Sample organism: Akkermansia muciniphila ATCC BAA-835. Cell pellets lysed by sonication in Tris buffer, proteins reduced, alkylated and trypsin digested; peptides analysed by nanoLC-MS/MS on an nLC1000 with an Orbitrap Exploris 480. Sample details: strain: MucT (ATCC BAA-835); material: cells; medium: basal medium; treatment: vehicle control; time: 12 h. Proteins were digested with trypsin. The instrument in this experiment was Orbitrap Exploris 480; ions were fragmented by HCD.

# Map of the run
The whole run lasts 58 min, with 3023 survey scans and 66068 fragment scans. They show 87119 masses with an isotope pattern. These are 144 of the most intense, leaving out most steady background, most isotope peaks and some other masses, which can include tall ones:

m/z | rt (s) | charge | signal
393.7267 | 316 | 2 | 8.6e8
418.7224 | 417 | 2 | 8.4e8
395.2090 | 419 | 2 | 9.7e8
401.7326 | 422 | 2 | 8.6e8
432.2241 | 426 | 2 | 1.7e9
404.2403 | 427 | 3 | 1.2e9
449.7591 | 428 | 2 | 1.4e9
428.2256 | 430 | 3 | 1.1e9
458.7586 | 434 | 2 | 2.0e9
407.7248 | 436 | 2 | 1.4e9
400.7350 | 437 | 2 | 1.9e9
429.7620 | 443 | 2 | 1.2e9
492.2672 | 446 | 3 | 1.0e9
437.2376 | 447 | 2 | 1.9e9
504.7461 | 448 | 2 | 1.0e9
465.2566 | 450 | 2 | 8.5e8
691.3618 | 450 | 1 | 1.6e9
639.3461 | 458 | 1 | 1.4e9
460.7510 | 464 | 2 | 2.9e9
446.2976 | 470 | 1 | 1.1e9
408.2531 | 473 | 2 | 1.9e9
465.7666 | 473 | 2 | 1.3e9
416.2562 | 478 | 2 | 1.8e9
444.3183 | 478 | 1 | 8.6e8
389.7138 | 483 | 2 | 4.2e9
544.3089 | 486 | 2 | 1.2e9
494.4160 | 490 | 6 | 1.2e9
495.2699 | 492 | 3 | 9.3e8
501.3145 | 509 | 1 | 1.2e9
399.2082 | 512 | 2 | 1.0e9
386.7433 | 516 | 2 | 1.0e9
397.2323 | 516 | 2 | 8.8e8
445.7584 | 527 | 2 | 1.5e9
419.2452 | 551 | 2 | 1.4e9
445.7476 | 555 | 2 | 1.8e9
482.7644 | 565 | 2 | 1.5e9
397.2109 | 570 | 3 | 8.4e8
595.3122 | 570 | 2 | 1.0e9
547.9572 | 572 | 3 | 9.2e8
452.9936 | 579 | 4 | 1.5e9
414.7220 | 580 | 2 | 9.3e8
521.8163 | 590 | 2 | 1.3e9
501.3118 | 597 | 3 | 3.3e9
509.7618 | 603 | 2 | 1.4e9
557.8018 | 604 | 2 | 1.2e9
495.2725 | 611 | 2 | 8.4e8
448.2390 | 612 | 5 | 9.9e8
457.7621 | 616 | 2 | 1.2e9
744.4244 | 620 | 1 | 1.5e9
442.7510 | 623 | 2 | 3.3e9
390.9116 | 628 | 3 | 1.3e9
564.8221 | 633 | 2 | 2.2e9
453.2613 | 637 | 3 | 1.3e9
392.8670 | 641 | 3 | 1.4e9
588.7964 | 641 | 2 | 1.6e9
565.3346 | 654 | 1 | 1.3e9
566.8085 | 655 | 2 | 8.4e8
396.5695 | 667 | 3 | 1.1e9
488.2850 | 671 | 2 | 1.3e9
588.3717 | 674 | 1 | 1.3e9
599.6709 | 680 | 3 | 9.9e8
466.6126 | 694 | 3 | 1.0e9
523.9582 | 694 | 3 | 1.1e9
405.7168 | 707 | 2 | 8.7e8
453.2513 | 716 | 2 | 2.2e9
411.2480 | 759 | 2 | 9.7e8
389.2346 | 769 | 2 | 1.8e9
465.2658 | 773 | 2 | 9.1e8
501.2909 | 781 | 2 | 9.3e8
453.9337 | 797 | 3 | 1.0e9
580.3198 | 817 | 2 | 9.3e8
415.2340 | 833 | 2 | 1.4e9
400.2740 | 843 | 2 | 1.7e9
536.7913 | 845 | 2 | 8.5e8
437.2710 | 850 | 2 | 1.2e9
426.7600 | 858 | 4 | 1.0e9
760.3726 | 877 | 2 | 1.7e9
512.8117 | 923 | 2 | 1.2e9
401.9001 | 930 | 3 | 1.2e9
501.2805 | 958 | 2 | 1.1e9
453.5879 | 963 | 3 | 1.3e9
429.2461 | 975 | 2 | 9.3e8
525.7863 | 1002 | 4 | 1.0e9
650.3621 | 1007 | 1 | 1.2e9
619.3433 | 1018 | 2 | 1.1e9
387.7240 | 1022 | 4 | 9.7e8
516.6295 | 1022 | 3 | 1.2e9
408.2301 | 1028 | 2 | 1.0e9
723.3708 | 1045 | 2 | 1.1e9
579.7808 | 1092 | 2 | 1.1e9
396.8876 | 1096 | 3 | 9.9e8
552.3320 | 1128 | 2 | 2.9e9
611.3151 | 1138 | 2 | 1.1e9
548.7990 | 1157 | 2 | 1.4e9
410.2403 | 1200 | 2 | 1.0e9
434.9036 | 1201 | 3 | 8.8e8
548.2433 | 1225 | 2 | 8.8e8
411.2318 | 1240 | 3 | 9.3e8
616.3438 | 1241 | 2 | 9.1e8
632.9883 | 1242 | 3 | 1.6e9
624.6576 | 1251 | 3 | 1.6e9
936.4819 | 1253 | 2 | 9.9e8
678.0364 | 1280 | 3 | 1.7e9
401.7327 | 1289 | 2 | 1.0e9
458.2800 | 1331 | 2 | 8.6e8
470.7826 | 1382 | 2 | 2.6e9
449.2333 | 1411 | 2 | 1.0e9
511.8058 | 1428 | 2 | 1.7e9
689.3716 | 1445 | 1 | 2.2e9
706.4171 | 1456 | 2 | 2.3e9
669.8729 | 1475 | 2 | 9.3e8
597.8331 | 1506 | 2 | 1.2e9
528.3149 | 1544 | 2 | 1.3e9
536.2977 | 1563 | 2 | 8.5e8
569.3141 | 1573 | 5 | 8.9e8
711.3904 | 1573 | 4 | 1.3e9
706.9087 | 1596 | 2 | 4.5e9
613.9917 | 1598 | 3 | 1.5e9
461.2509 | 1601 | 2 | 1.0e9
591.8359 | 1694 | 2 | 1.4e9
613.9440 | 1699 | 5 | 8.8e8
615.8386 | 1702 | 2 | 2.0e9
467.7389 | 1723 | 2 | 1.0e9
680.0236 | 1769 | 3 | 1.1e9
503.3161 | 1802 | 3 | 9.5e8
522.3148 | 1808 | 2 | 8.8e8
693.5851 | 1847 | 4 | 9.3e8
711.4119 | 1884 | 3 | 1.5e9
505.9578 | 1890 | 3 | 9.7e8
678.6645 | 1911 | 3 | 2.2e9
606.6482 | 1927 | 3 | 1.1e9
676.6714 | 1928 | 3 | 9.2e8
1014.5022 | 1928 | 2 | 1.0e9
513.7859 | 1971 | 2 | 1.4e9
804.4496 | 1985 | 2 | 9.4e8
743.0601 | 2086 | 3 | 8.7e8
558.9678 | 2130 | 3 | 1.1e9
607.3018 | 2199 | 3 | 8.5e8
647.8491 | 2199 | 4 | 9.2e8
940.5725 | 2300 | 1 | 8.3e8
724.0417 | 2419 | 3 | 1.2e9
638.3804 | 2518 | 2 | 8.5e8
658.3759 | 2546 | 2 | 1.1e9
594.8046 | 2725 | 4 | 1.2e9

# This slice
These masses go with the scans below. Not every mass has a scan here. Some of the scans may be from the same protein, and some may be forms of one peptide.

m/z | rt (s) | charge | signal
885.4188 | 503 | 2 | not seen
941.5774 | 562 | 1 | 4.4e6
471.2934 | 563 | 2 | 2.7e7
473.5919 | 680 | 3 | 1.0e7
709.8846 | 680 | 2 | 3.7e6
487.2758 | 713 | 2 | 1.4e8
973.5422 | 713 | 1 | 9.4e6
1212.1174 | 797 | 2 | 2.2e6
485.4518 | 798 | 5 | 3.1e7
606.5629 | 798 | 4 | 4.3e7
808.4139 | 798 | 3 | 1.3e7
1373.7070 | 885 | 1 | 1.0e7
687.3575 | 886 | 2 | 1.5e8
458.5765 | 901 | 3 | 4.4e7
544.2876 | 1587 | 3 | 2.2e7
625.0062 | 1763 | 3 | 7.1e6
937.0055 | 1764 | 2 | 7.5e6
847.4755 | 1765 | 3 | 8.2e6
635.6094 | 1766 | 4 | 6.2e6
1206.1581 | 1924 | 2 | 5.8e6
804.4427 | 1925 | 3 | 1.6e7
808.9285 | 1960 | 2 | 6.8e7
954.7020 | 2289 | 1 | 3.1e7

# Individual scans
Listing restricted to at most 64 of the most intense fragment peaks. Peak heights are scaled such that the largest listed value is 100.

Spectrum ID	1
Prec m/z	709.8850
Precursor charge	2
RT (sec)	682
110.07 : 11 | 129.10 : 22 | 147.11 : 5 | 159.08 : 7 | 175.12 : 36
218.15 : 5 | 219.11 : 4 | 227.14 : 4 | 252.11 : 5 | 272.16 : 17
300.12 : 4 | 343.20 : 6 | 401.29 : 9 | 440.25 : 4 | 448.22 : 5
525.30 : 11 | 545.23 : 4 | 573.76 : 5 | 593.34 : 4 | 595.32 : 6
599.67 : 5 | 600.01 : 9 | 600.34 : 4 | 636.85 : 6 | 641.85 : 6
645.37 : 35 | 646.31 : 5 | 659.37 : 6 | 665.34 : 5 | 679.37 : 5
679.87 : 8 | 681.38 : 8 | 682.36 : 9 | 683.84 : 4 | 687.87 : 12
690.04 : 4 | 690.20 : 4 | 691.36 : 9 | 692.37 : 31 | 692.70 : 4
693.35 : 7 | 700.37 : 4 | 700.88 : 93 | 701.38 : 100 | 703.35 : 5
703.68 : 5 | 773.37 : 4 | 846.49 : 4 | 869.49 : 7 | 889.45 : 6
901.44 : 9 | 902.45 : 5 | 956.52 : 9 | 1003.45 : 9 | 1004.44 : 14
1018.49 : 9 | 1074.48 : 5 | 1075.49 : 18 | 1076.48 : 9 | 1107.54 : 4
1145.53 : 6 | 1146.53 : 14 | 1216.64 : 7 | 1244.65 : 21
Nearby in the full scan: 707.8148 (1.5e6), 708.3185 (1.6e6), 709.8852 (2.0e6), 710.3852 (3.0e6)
Labelled peaks: 175.12: y1 +R, 401.29: y3 +LL, 659.37: y5 +EE, 645.37: y11^2, 889.45: b8, 1018.49: b9 +E, 1244.65: b11 +LL, 869.49: y7-NH3, 956.52: y8-NH3, 593.34: y10-NH3^2, 636.85: y11-NH3^2, 300.12: b3-H2O, 700.88: parent-H2O^2, 701.38: parent-NH3^2, 159.08: int. SA
Leading candidate: ESTKSAREELLR, 0.90
From: Chromosome partition protein Smc (Amuc_0706, B2UQ08)

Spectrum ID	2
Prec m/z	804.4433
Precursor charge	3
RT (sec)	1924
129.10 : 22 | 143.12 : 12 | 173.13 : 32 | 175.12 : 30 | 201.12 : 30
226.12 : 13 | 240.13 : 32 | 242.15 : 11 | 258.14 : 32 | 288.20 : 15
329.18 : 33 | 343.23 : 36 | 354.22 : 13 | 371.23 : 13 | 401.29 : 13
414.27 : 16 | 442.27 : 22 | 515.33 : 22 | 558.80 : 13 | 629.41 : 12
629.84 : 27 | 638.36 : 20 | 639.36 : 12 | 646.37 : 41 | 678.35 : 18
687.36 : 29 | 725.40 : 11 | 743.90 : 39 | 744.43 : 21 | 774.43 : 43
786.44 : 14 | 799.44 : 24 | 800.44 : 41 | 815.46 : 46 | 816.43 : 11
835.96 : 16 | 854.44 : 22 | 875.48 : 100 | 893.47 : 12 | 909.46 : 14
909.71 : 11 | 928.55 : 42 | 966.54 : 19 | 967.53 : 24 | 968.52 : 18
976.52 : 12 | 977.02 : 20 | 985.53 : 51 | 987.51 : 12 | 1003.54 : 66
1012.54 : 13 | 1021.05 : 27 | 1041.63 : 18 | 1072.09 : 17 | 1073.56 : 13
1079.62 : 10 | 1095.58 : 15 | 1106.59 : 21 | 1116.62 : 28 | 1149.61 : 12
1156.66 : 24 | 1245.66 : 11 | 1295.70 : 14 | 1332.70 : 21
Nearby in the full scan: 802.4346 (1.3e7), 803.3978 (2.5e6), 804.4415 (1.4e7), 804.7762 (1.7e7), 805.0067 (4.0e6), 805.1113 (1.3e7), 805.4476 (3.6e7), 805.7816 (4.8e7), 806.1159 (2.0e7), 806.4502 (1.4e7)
Labelled peaks: 175.12: y1 +R, 288.20: y2 +I, 401.29: y3 +L, 515.33: y4 +N, 646.37: y5 +M, 774.43: y6 +Q, 875.48: y7 +T, 1003.54: y8 +Q, 1116.62: y9 +L, 1245.66: y10 +E, 1332.70: y11 +S, 985.53: y17^2, 1021.05: y18^2 +A, 1149.61: y21^2 +SGI, 201.12: b2 +LS, 258.14: b3 +G, 371.23: b4 +I, 442.27: b5 +A, 966.54: b10, 1079.62: b11 +I, 1295.70: b13 +SE, 976.52: y17-H2O^2, 977.02: y17-NH3^2, 1012.54: y18-NH3^2, 240.13: b3-H2O, 173.13: a2, 343.23: a4, 414.27: a5, 226.12: int. PQ, 242.15: int. LQ, 329.18: int. SGIA, 354.22: int. PQK, 638.36: int. PQKGNI
Leading candidate: LSGIAPQKGNISELQTQMNLIR, 0.99
From: Chromosome partition protein Smc (Amuc_0706, B2UQ08)

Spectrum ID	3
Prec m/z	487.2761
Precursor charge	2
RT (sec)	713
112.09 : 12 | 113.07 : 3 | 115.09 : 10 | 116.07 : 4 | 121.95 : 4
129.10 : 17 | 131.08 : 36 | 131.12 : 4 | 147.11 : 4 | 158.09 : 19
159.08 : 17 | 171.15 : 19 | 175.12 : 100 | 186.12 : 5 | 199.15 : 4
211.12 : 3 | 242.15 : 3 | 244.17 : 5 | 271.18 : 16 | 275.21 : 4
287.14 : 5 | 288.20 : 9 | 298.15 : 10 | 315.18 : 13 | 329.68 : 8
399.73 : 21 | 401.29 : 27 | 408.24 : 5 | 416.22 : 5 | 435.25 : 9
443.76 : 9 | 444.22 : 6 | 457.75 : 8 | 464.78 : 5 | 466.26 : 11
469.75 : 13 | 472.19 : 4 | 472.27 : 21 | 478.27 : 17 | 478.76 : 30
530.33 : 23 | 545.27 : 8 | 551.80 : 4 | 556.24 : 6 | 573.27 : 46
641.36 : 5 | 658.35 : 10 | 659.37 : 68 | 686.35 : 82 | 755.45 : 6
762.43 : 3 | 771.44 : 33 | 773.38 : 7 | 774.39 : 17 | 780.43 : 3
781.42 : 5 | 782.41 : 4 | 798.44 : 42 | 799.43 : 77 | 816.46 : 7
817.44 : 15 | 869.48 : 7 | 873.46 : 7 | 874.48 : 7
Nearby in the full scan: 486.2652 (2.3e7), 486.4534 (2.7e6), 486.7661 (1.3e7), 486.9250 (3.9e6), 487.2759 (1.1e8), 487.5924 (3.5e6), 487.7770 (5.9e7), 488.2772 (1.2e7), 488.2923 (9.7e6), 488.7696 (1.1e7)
Against scan 1, this peptide measures about 445.22 Da lighter. The peaks in common include that scan's y1, y3 and y5. Shifted by that mass: that scan's b8 to 444.22 (b4 here), b9 to 573.27 (b5 here), b11 to 799.43 (b7 here).
Labelled peaks: 175.12: y1 +R, 288.20: y2 +L, 401.29: y3 +L, 530.33: y4 +E, 659.37: y5 +E, 408.24: y6^2 +R, 443.76: y7^2 +A, 159.08: b2 +SA, 315.18: b3 +R, 444.22: b4 +E, 573.27: b5 +E, 287.14: b5^2, 686.35: b6 +L, 799.43: b7 +L, 158.09: y1-NH3, 271.18: y2-NH3, 641.36: y5-H2O, 798.44: y6-NH3, 399.73: y6-NH3^2, 869.48: y7-NH3, 435.25: y7-NH3^2, 298.15: b3-NH3, 556.24: b5-NH3, 781.42: b7-H2O, 782.41: b7-NH3, 131.08: a2, 545.27: a5, 658.35: a6, 771.44: a7, 478.27: parent-H2O^2, 478.76: parent-NH3^2, 112.09: R-NH3 immonium
Leading candidate: SAREELLR, 0.99
From: Chromosome partition protein Smc (Amuc_0706, B2UQ08)

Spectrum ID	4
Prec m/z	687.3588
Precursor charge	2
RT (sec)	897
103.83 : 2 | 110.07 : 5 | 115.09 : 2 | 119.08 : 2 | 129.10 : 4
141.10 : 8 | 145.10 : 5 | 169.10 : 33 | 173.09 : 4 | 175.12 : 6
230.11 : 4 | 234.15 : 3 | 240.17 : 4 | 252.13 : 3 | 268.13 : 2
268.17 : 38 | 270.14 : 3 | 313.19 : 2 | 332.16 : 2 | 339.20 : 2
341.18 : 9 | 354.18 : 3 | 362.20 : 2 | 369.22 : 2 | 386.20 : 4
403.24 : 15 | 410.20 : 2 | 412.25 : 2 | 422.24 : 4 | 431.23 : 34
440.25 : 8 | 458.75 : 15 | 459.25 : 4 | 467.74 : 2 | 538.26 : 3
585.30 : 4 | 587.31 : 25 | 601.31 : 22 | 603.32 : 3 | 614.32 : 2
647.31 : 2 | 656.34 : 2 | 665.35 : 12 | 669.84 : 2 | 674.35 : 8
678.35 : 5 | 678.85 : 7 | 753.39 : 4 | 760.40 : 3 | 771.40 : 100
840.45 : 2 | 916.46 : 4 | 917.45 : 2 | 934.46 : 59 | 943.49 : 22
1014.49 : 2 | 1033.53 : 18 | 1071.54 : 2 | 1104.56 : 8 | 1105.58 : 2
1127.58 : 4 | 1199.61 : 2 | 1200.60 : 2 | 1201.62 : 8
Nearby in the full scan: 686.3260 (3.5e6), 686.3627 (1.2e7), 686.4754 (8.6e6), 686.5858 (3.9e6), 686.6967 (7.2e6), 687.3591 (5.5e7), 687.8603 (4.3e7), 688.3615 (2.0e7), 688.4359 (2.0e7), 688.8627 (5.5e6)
Labelled peaks: 175.12: y1 +R, 431.23: y3 +QQ, 647.31: y5 +TD, 760.40: y6 +L, 458.75: y7^2 +R, 230.11: b2 +TQ, 614.32: b5 +LDR, 943.49: b8 +LTD, 1071.54: b9 +Q, 1199.61: b10 +Q, 1014.49: y8-NH3, 1127.58: y9-NH3, 678.35: parent-H2O^2, 678.85: parent-NH3^2
Leading candidate: TQLDRLTDQQR, 0.99
From: Chromosome partition protein Smc (Amuc_0706, B2UQ08)

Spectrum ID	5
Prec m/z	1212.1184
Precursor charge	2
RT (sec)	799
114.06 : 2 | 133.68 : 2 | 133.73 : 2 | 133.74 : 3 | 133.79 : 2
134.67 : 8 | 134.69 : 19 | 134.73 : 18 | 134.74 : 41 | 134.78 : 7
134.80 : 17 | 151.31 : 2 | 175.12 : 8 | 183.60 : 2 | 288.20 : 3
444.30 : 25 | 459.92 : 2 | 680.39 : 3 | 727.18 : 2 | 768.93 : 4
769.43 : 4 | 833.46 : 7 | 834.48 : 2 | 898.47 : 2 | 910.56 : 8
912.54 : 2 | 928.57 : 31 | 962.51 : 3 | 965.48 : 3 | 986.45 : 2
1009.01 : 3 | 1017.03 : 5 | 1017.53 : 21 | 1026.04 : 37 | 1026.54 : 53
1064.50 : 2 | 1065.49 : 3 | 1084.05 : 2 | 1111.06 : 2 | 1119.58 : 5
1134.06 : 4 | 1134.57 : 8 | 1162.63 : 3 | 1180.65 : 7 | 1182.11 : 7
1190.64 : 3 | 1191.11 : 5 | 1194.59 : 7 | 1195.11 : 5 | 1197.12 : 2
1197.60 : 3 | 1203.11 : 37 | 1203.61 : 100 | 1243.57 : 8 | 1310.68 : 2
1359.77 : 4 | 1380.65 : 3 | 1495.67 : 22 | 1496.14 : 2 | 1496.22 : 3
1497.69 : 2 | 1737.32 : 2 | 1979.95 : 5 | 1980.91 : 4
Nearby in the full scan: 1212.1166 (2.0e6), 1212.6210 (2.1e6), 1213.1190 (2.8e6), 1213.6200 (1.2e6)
Labelled peaks: 175.12: y1 +R, 288.20: y2 +L, 444.30: y3 +R, 928.57: y7, 1180.65: y9 +HD, 768.93: y12^2 +VKE, 833.46: y13^2 +E, 1026.04: y16^2 +QQE, 986.45: b9, 1243.57: b11 +KE, 1380.65: b12 +H, 1495.67: b13 +D, 1979.95: b17, 910.56: y7-H2O, 1162.63: y9-H2O, 1017.03: y16-H2O^2, 1017.53: y16-NH3^2, 1203.11: parent-H2O^2, 1203.61: parent-NH3^2, 769.43: y12^2+i, 1026.54: y16^2+i
Leading candidate: SVADQQEEVKEHDQKIDRLR, 0.99
From: Chromosome partition protein Smc (Amuc_0706, B2UQ08)

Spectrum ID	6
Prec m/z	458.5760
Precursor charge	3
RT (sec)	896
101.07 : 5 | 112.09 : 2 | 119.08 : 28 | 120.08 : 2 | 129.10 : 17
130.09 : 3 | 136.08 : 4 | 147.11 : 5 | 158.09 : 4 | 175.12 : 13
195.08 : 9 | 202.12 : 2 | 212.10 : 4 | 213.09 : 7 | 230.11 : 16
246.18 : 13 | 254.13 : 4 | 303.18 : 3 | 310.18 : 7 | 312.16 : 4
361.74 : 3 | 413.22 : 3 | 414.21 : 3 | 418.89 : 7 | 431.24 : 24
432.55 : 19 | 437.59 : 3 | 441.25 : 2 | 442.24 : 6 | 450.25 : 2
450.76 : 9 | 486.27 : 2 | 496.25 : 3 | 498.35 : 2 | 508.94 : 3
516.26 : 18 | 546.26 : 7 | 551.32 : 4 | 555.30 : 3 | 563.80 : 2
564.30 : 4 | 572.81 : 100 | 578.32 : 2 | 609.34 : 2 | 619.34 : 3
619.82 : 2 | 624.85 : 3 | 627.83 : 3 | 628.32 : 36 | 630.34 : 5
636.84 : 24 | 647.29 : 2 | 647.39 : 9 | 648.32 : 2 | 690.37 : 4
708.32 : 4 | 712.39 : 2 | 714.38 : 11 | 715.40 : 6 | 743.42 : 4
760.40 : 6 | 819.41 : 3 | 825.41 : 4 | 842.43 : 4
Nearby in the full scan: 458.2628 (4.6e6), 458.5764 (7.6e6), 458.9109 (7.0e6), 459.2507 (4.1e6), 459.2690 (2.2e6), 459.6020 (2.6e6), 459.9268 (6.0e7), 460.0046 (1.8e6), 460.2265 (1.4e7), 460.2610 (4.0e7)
Same neutral mass as scan 4, in a different charge state and at about the same time. Shared peaks include scan 4's b2, y1, y3 and y6.
Labelled peaks: 175.12: y1 +R, 303.18: y2 +Q, 431.24: y3 +Q, 546.26: y4 +D, 760.40: y6 +LT, 516.26: y8^2 +DR, 572.81: y9^2 +L, 636.84: y10^2 +Q, 230.11: b2 +TQ, 158.09: y1-NH3, 414.21: y3-NH3, 563.80: y9-H2O^2, 627.83: y10-H2O^2, 628.32: y10-NH3^2, 212.10: b2-H2O, 213.09: b2-NH3, 202.12: a2, 486.27: int. DRLT, 101.07: Q immonium, 112.09: R-NH3 immonium
Leading candidate: TQLDRLTDQQR, 0.99
From: Chromosome partition protein Smc (Amuc_0706, B2UQ08)

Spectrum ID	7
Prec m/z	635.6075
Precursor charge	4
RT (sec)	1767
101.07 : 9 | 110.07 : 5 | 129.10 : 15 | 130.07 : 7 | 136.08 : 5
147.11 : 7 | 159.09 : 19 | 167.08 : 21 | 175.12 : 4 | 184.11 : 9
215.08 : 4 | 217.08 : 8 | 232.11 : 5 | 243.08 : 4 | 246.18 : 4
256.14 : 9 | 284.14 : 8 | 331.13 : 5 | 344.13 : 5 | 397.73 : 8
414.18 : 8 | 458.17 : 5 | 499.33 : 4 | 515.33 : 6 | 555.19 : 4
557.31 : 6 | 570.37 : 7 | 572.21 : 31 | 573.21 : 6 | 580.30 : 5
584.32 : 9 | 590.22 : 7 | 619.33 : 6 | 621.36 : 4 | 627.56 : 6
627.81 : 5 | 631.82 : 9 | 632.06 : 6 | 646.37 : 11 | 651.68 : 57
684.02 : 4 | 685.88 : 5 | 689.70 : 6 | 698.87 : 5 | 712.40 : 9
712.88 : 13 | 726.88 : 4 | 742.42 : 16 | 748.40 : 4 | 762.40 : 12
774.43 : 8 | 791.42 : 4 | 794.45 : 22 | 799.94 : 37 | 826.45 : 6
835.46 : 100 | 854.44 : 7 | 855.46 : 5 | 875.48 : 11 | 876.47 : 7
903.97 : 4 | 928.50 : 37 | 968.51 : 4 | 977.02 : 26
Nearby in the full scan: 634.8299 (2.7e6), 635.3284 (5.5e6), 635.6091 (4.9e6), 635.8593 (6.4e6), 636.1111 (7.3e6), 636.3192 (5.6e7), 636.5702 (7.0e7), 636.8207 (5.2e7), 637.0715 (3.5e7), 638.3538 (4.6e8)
Against scan 2, this peptide measures about 128.09 Da heavier. Recurring here: scan 2's y1, y4, y5, y6 and y7. Moved by the same mass: scan 2's b4 to 499.33 (b5 here), b5 to 570.37 (b6 here).
Labelled peaks: 175.12: y1 +R, 515.33: y4 +NLI, 646.37: y5 +M, 774.43: y6 +Q, 875.48: y7 +T, 499.33: b5, 570.37: b6 +A, 712.40: b14^2, 928.50: y16-NH3^2, 977.02: y17-NH3^2, 101.07: Q immonium
Leading candidate: KLSGIAPQKGNISELQTQMNLIR, 0.90
From: Chromosome partition protein Smc (Amuc_0706, B2UQ08)

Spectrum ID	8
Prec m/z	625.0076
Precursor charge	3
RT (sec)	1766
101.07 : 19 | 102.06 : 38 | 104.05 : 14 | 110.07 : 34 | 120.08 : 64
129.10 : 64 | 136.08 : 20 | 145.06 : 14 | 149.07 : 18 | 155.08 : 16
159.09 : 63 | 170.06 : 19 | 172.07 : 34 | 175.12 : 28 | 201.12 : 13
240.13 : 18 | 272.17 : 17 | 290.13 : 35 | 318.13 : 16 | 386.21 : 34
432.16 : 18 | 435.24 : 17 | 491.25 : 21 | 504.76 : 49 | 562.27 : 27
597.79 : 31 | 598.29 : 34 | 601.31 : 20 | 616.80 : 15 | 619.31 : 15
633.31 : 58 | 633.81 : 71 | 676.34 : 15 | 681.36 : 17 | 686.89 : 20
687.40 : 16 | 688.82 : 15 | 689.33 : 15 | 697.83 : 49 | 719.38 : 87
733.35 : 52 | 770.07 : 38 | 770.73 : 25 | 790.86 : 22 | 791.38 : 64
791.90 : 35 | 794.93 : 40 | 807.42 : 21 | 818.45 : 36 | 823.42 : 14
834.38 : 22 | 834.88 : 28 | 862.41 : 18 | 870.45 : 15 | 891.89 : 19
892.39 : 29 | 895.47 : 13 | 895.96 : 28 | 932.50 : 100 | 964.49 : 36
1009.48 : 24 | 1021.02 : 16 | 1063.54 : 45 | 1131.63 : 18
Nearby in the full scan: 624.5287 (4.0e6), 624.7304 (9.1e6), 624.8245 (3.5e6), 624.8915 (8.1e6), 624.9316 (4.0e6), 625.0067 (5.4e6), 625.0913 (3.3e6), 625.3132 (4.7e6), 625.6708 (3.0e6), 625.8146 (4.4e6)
Labelled peaks: 1131.63: y9, 686.89: y11^2 +LQ, 794.93: y13^2 +SE, 172.07: b2 +GN, 129.10: y1-H2O, 101.07: Q immonium, 102.06: E immonium, 104.05: M immonium
Leading candidate: GNISELQTQMNLIRQK, 0.90
From: Chromosome partition protein Smc (Amuc_0706, B2UQ08)
Likely also present: WMNVGQVYPR (2+), giving 175.12: y1, 272.17: y2, 435.24: y3, 719.38: y6, 818.45: y7, 932.50: y8, 1063.54: y9

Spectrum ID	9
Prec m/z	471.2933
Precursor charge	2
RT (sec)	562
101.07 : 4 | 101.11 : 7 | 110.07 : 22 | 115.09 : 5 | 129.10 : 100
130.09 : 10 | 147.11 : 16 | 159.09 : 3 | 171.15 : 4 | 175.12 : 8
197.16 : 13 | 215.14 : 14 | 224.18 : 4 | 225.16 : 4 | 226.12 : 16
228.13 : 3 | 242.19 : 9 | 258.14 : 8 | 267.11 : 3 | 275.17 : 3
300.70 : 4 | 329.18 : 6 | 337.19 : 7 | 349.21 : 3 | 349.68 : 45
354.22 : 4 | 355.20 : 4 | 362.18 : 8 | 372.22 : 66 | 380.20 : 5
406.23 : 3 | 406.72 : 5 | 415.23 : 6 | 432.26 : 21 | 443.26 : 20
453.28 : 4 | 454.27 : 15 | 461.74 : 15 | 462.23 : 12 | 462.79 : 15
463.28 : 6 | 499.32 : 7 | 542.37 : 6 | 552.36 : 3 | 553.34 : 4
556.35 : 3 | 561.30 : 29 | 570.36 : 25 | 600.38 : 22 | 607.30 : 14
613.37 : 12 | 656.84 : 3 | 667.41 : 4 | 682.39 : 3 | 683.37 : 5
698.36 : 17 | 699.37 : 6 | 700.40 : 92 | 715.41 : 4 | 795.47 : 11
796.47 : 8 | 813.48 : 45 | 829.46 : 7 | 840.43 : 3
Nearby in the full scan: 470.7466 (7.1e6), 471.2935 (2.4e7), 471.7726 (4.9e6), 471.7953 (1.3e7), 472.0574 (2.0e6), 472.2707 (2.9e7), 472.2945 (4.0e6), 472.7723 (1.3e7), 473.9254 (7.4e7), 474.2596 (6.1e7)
Labelled peaks: 147.11: y1 +K, 275.17: y2 +Q, 372.22: y3 +P, 443.26: y4 +A, 556.35: y5 +I, 613.37: y6 +G, 700.40: y7 +S, 813.48: y8 +L, 242.19: b2 +KL, 499.32: b5 +SGI, 570.36: b6 +A, 667.41: b7 +P, 795.47: b8 +Q, 129.10: y1-H2O, 130.09: y1-NH3, 258.14: y2-NH3, 354.22: y3-H2O, 355.20: y3-NH3, 682.39: y7-H2O, 683.37: y7-NH3, 224.18: b2-H2O, 225.16: b2-NH3, 552.36: b6-H2O, 553.34: b6-NH3, 101.11: a1, 542.37: a6, 226.12: int. PQ, 329.18: int. SGIA, 101.07: Q immonium
Leading candidate: KLSGIAPQK, 0.99
From: Chromosome partition protein Smc (Amuc_0706, B2UQ08)

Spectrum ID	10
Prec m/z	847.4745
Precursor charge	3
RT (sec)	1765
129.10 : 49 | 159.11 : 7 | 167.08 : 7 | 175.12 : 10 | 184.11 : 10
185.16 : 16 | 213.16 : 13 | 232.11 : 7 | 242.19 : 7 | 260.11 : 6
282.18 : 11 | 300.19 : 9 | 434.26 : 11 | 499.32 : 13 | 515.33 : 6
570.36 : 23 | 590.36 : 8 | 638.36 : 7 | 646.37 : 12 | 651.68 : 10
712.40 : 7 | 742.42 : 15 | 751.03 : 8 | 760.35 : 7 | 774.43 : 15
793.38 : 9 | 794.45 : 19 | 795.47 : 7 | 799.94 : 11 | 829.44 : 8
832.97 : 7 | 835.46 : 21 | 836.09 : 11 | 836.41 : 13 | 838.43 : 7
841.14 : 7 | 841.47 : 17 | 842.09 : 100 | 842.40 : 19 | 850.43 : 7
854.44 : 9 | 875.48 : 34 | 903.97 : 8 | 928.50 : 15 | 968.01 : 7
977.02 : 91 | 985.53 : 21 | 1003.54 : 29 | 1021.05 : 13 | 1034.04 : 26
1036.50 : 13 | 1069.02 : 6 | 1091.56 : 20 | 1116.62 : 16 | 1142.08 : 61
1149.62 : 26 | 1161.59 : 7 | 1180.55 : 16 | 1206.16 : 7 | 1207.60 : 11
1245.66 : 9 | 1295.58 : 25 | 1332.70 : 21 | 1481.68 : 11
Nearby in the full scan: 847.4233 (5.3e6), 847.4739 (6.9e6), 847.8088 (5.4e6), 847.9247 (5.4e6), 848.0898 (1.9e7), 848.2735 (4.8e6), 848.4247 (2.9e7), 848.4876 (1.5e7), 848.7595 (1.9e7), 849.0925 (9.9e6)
Labelled peaks: 175.12: y1 +R, 515.33: y4 +NLI, 646.37: y5 +M, 774.43: y6 +Q, 875.48: y7 +T, 1003.54: y8 +Q, 1116.62: y9 +L, 1245.66: y10 +E, 1332.70: y11 +S, 985.53: y17^2, 1021.05: y18^2 +A, 1149.62: y21^2 +SGI, 1206.16: y22^2 +L, 242.19: b2 +KL, 499.32: b5 +SGI, 570.36: b6 +A, 795.47: b8 +PQ, 712.40: b14^2, 832.97: b16^2 +LQ, 928.50: y16-NH3^2, 977.02: y17-NH3^2, 841.14: parent-H2O^3, 841.47: parent-NH3^3, 282.18: int. IAP, 638.36: int. PQKGNI
Leading candidate: KLSGIAPQKGNISELQTQMNLIR at M+1, 0.99
From: Chromosome partition protein Smc (Amuc_0706, B2UQ08)

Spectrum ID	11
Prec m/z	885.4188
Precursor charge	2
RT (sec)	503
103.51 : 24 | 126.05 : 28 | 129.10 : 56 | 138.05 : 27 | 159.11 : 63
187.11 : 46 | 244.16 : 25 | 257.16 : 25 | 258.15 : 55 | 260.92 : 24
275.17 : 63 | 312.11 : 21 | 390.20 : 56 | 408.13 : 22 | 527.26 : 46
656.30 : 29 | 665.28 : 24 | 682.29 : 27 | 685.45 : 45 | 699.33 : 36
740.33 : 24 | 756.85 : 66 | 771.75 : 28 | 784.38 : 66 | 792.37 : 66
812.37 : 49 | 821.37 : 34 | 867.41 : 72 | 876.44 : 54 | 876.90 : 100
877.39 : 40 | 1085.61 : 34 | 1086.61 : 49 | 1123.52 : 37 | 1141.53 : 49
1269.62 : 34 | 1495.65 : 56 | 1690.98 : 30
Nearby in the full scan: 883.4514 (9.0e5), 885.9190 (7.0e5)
Compared with scan 5, this peptide measures about 653.40 Da lighter. Shared peaks include that scan's b13. Moved by the same mass, divided by the ion's charge: that scan's y7 to 275.17 (y2 here), y9 to 527.26 (y4 here), y16^2 to 699.33 (y11^2 here).
Labelled peaks: 275.17: y2 +QK, 390.20: y3 +D, 527.26: y4 +H, 656.30: y5 +E, 784.38: y6 +K, 1141.53: y9 +EEV, 1269.62: y10 +Q, 699.33: y11^2 +Q, 756.85: y12^2 +D, 792.37: y13^2 +A, 187.11: b2 +SV, 258.15: b3 +A, 1495.65: b13, 812.37: b14^2 +Q, 129.10: y1-H2O, 257.16: y2-H2O, 1123.52: y9-H2O, 740.33: b7-H2O, 159.11: a2, 876.90: parent-NH3^2
Leading candidate: SVADQQEEVKEHDQK, 0.99
From: Chromosome partition protein Smc (Amuc_0706, B2UQ08)

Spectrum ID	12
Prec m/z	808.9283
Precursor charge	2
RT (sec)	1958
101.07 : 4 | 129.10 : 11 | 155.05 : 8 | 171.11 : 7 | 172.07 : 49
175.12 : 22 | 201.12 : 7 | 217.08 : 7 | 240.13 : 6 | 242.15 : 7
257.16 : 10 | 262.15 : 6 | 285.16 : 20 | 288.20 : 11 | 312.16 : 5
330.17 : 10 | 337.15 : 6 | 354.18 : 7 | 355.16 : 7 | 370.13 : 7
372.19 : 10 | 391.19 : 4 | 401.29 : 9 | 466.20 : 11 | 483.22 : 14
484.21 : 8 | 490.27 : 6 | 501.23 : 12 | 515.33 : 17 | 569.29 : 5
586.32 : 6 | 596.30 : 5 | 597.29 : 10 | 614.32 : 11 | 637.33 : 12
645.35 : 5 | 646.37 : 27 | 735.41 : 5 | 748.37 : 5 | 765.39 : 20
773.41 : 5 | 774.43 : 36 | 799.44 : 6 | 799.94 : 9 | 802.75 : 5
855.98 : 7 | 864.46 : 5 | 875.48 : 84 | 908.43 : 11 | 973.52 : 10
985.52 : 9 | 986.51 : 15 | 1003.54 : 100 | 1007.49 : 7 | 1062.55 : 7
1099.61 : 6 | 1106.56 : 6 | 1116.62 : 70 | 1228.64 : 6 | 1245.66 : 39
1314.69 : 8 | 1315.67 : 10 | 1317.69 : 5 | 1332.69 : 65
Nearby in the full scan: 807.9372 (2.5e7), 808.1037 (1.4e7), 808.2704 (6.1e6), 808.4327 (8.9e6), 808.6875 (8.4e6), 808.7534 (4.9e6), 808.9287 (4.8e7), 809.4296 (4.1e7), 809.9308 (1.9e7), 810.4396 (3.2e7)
Compared with scan 2, this peptide measures about 794.47 Da lighter. Shared peaks include scan 2's y4, y5, y6, y7, y8, y9, y10 and y11. Moved by the same mass: scan 2's b10 to 172.07 (b2 here), b11 to 285.16 (b3 here), b13 to 501.23 (b5 here).
Labelled peaks: 175.12: y1 +R, 288.20: y2 +I, 401.29: y3 +L, 515.33: y4 +N, 646.37: y5 +M, 774.43: y6 +Q, 875.48: y7 +T, 1003.54: y8 +Q, 1116.62: y9 +L, 1245.66: y10 +E, 1332.69: y11 +S, 172.07: b2 +GN, 285.16: b3 +I, 372.19: b4 +S, 501.23: b5 +E, 614.32: b6 +L, 985.52: y8-H2O, 986.51: y8-NH3, 1228.64: y10-NH3, 1314.69: y11-H2O, 1315.67: y11-NH3, 155.05: b2-NH3, 354.18: b4-H2O, 355.16: b4-NH3, 483.22: b5-H2O, 484.21: b5-NH3, 596.30: b6-H2O, 597.29: b6-NH3, 257.16: a3, 201.12: int. IS, 217.08: int. SE, 242.15: int. LQ, 312.16: int. ISE-H2O, 330.17: int. ISE, 101.07: Q immonium
Leading candidate: GNISELQTQMNLIR, 0.99
From: Chromosome partition protein Smc (Amuc_0706, B2UQ08)
Likely also present: RFPGYATDVVTDKSIQWLGNR (3+), giving 645.35: y5, 773.41: y6, 908.43: b8, 973.52: y8, 1007.49: b9, 1106.56: b10, 1317.69: y11

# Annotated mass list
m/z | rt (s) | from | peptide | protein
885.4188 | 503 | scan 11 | SVADQQEEVKEHDQK | Chromosome partition protein Smc (B2UQ08)
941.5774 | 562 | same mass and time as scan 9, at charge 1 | KLSGIAPQK | Chromosome partition protein Smc (B2UQ08)
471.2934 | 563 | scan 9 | KLSGIAPQK | Chromosome partition protein Smc (B2UQ08)
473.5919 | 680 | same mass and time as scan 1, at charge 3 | ESTKSAREELLR | Chromosome partition protein Smc (B2UQ08)
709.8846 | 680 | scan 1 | ESTKSAREELLR | Chromosome partition protein Smc (B2UQ08)
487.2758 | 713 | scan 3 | SAREELLR | Chromosome partition protein Smc (B2UQ08)
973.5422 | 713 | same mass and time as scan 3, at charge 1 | SAREELLR | Chromosome partition protein Smc (B2UQ08)
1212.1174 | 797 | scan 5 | SVADQQEEVKEHDQKIDRLR | Chromosome partition protein Smc (B2UQ08)
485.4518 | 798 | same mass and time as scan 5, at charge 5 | SVADQQEEVKEHDQKIDRLR | Chromosome partition protein Smc (B2UQ08)
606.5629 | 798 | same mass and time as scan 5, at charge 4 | SVADQQEEVKEHDQKIDRLR | Chromosome partition protein Smc (B2UQ08)
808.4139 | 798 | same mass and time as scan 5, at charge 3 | SVADQQEEVKEHDQKIDRLR | Chromosome partition protein Smc (B2UQ08)
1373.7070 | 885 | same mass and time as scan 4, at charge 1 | TQLDRLTDQQR | Chromosome partition protein Smc (B2UQ08)
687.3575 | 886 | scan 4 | TQLDRLTDQQR | Chromosome partition protein Smc (B2UQ08)
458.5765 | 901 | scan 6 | TQLDRLTDQQR | Chromosome partition protein Smc (B2UQ08)
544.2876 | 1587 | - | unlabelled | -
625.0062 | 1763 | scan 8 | GNISELQTQMNLIRQK | Chromosome partition protein Smc (B2UQ08)
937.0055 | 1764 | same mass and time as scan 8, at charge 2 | GNISELQTQMNLIRQK | Chromosome partition protein Smc (B2UQ08)
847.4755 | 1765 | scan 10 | KLSGIAPQKGNISELQTQMNLIR at M+1 | Chromosome partition protein Smc (B2UQ08)
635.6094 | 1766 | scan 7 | KLSGIAPQKGNISELQTQMNLIR | Chromosome partition protein Smc (B2UQ08)
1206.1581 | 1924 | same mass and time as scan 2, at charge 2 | LSGIAPQKGNISELQTQMNLIR | Chromosome partition protein Smc (B2UQ08)
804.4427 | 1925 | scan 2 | LSGIAPQKGNISELQTQMNLIR | Chromosome partition protein Smc (B2UQ08)
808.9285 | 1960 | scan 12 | GNISELQTQMNLIR | Chromosome partition protein Smc (B2UQ08)
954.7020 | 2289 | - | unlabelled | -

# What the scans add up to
- Scans 1, 2, 3, 4, 5, 6, 7, 8, 9, 10, 11 and 12: 10 peptides of Chromosome partition protein Smc (Amuc_0706, B2UQ08). These scans cover residues 96-115, 123-134, 141-151 and 176-200 of its 349 residues.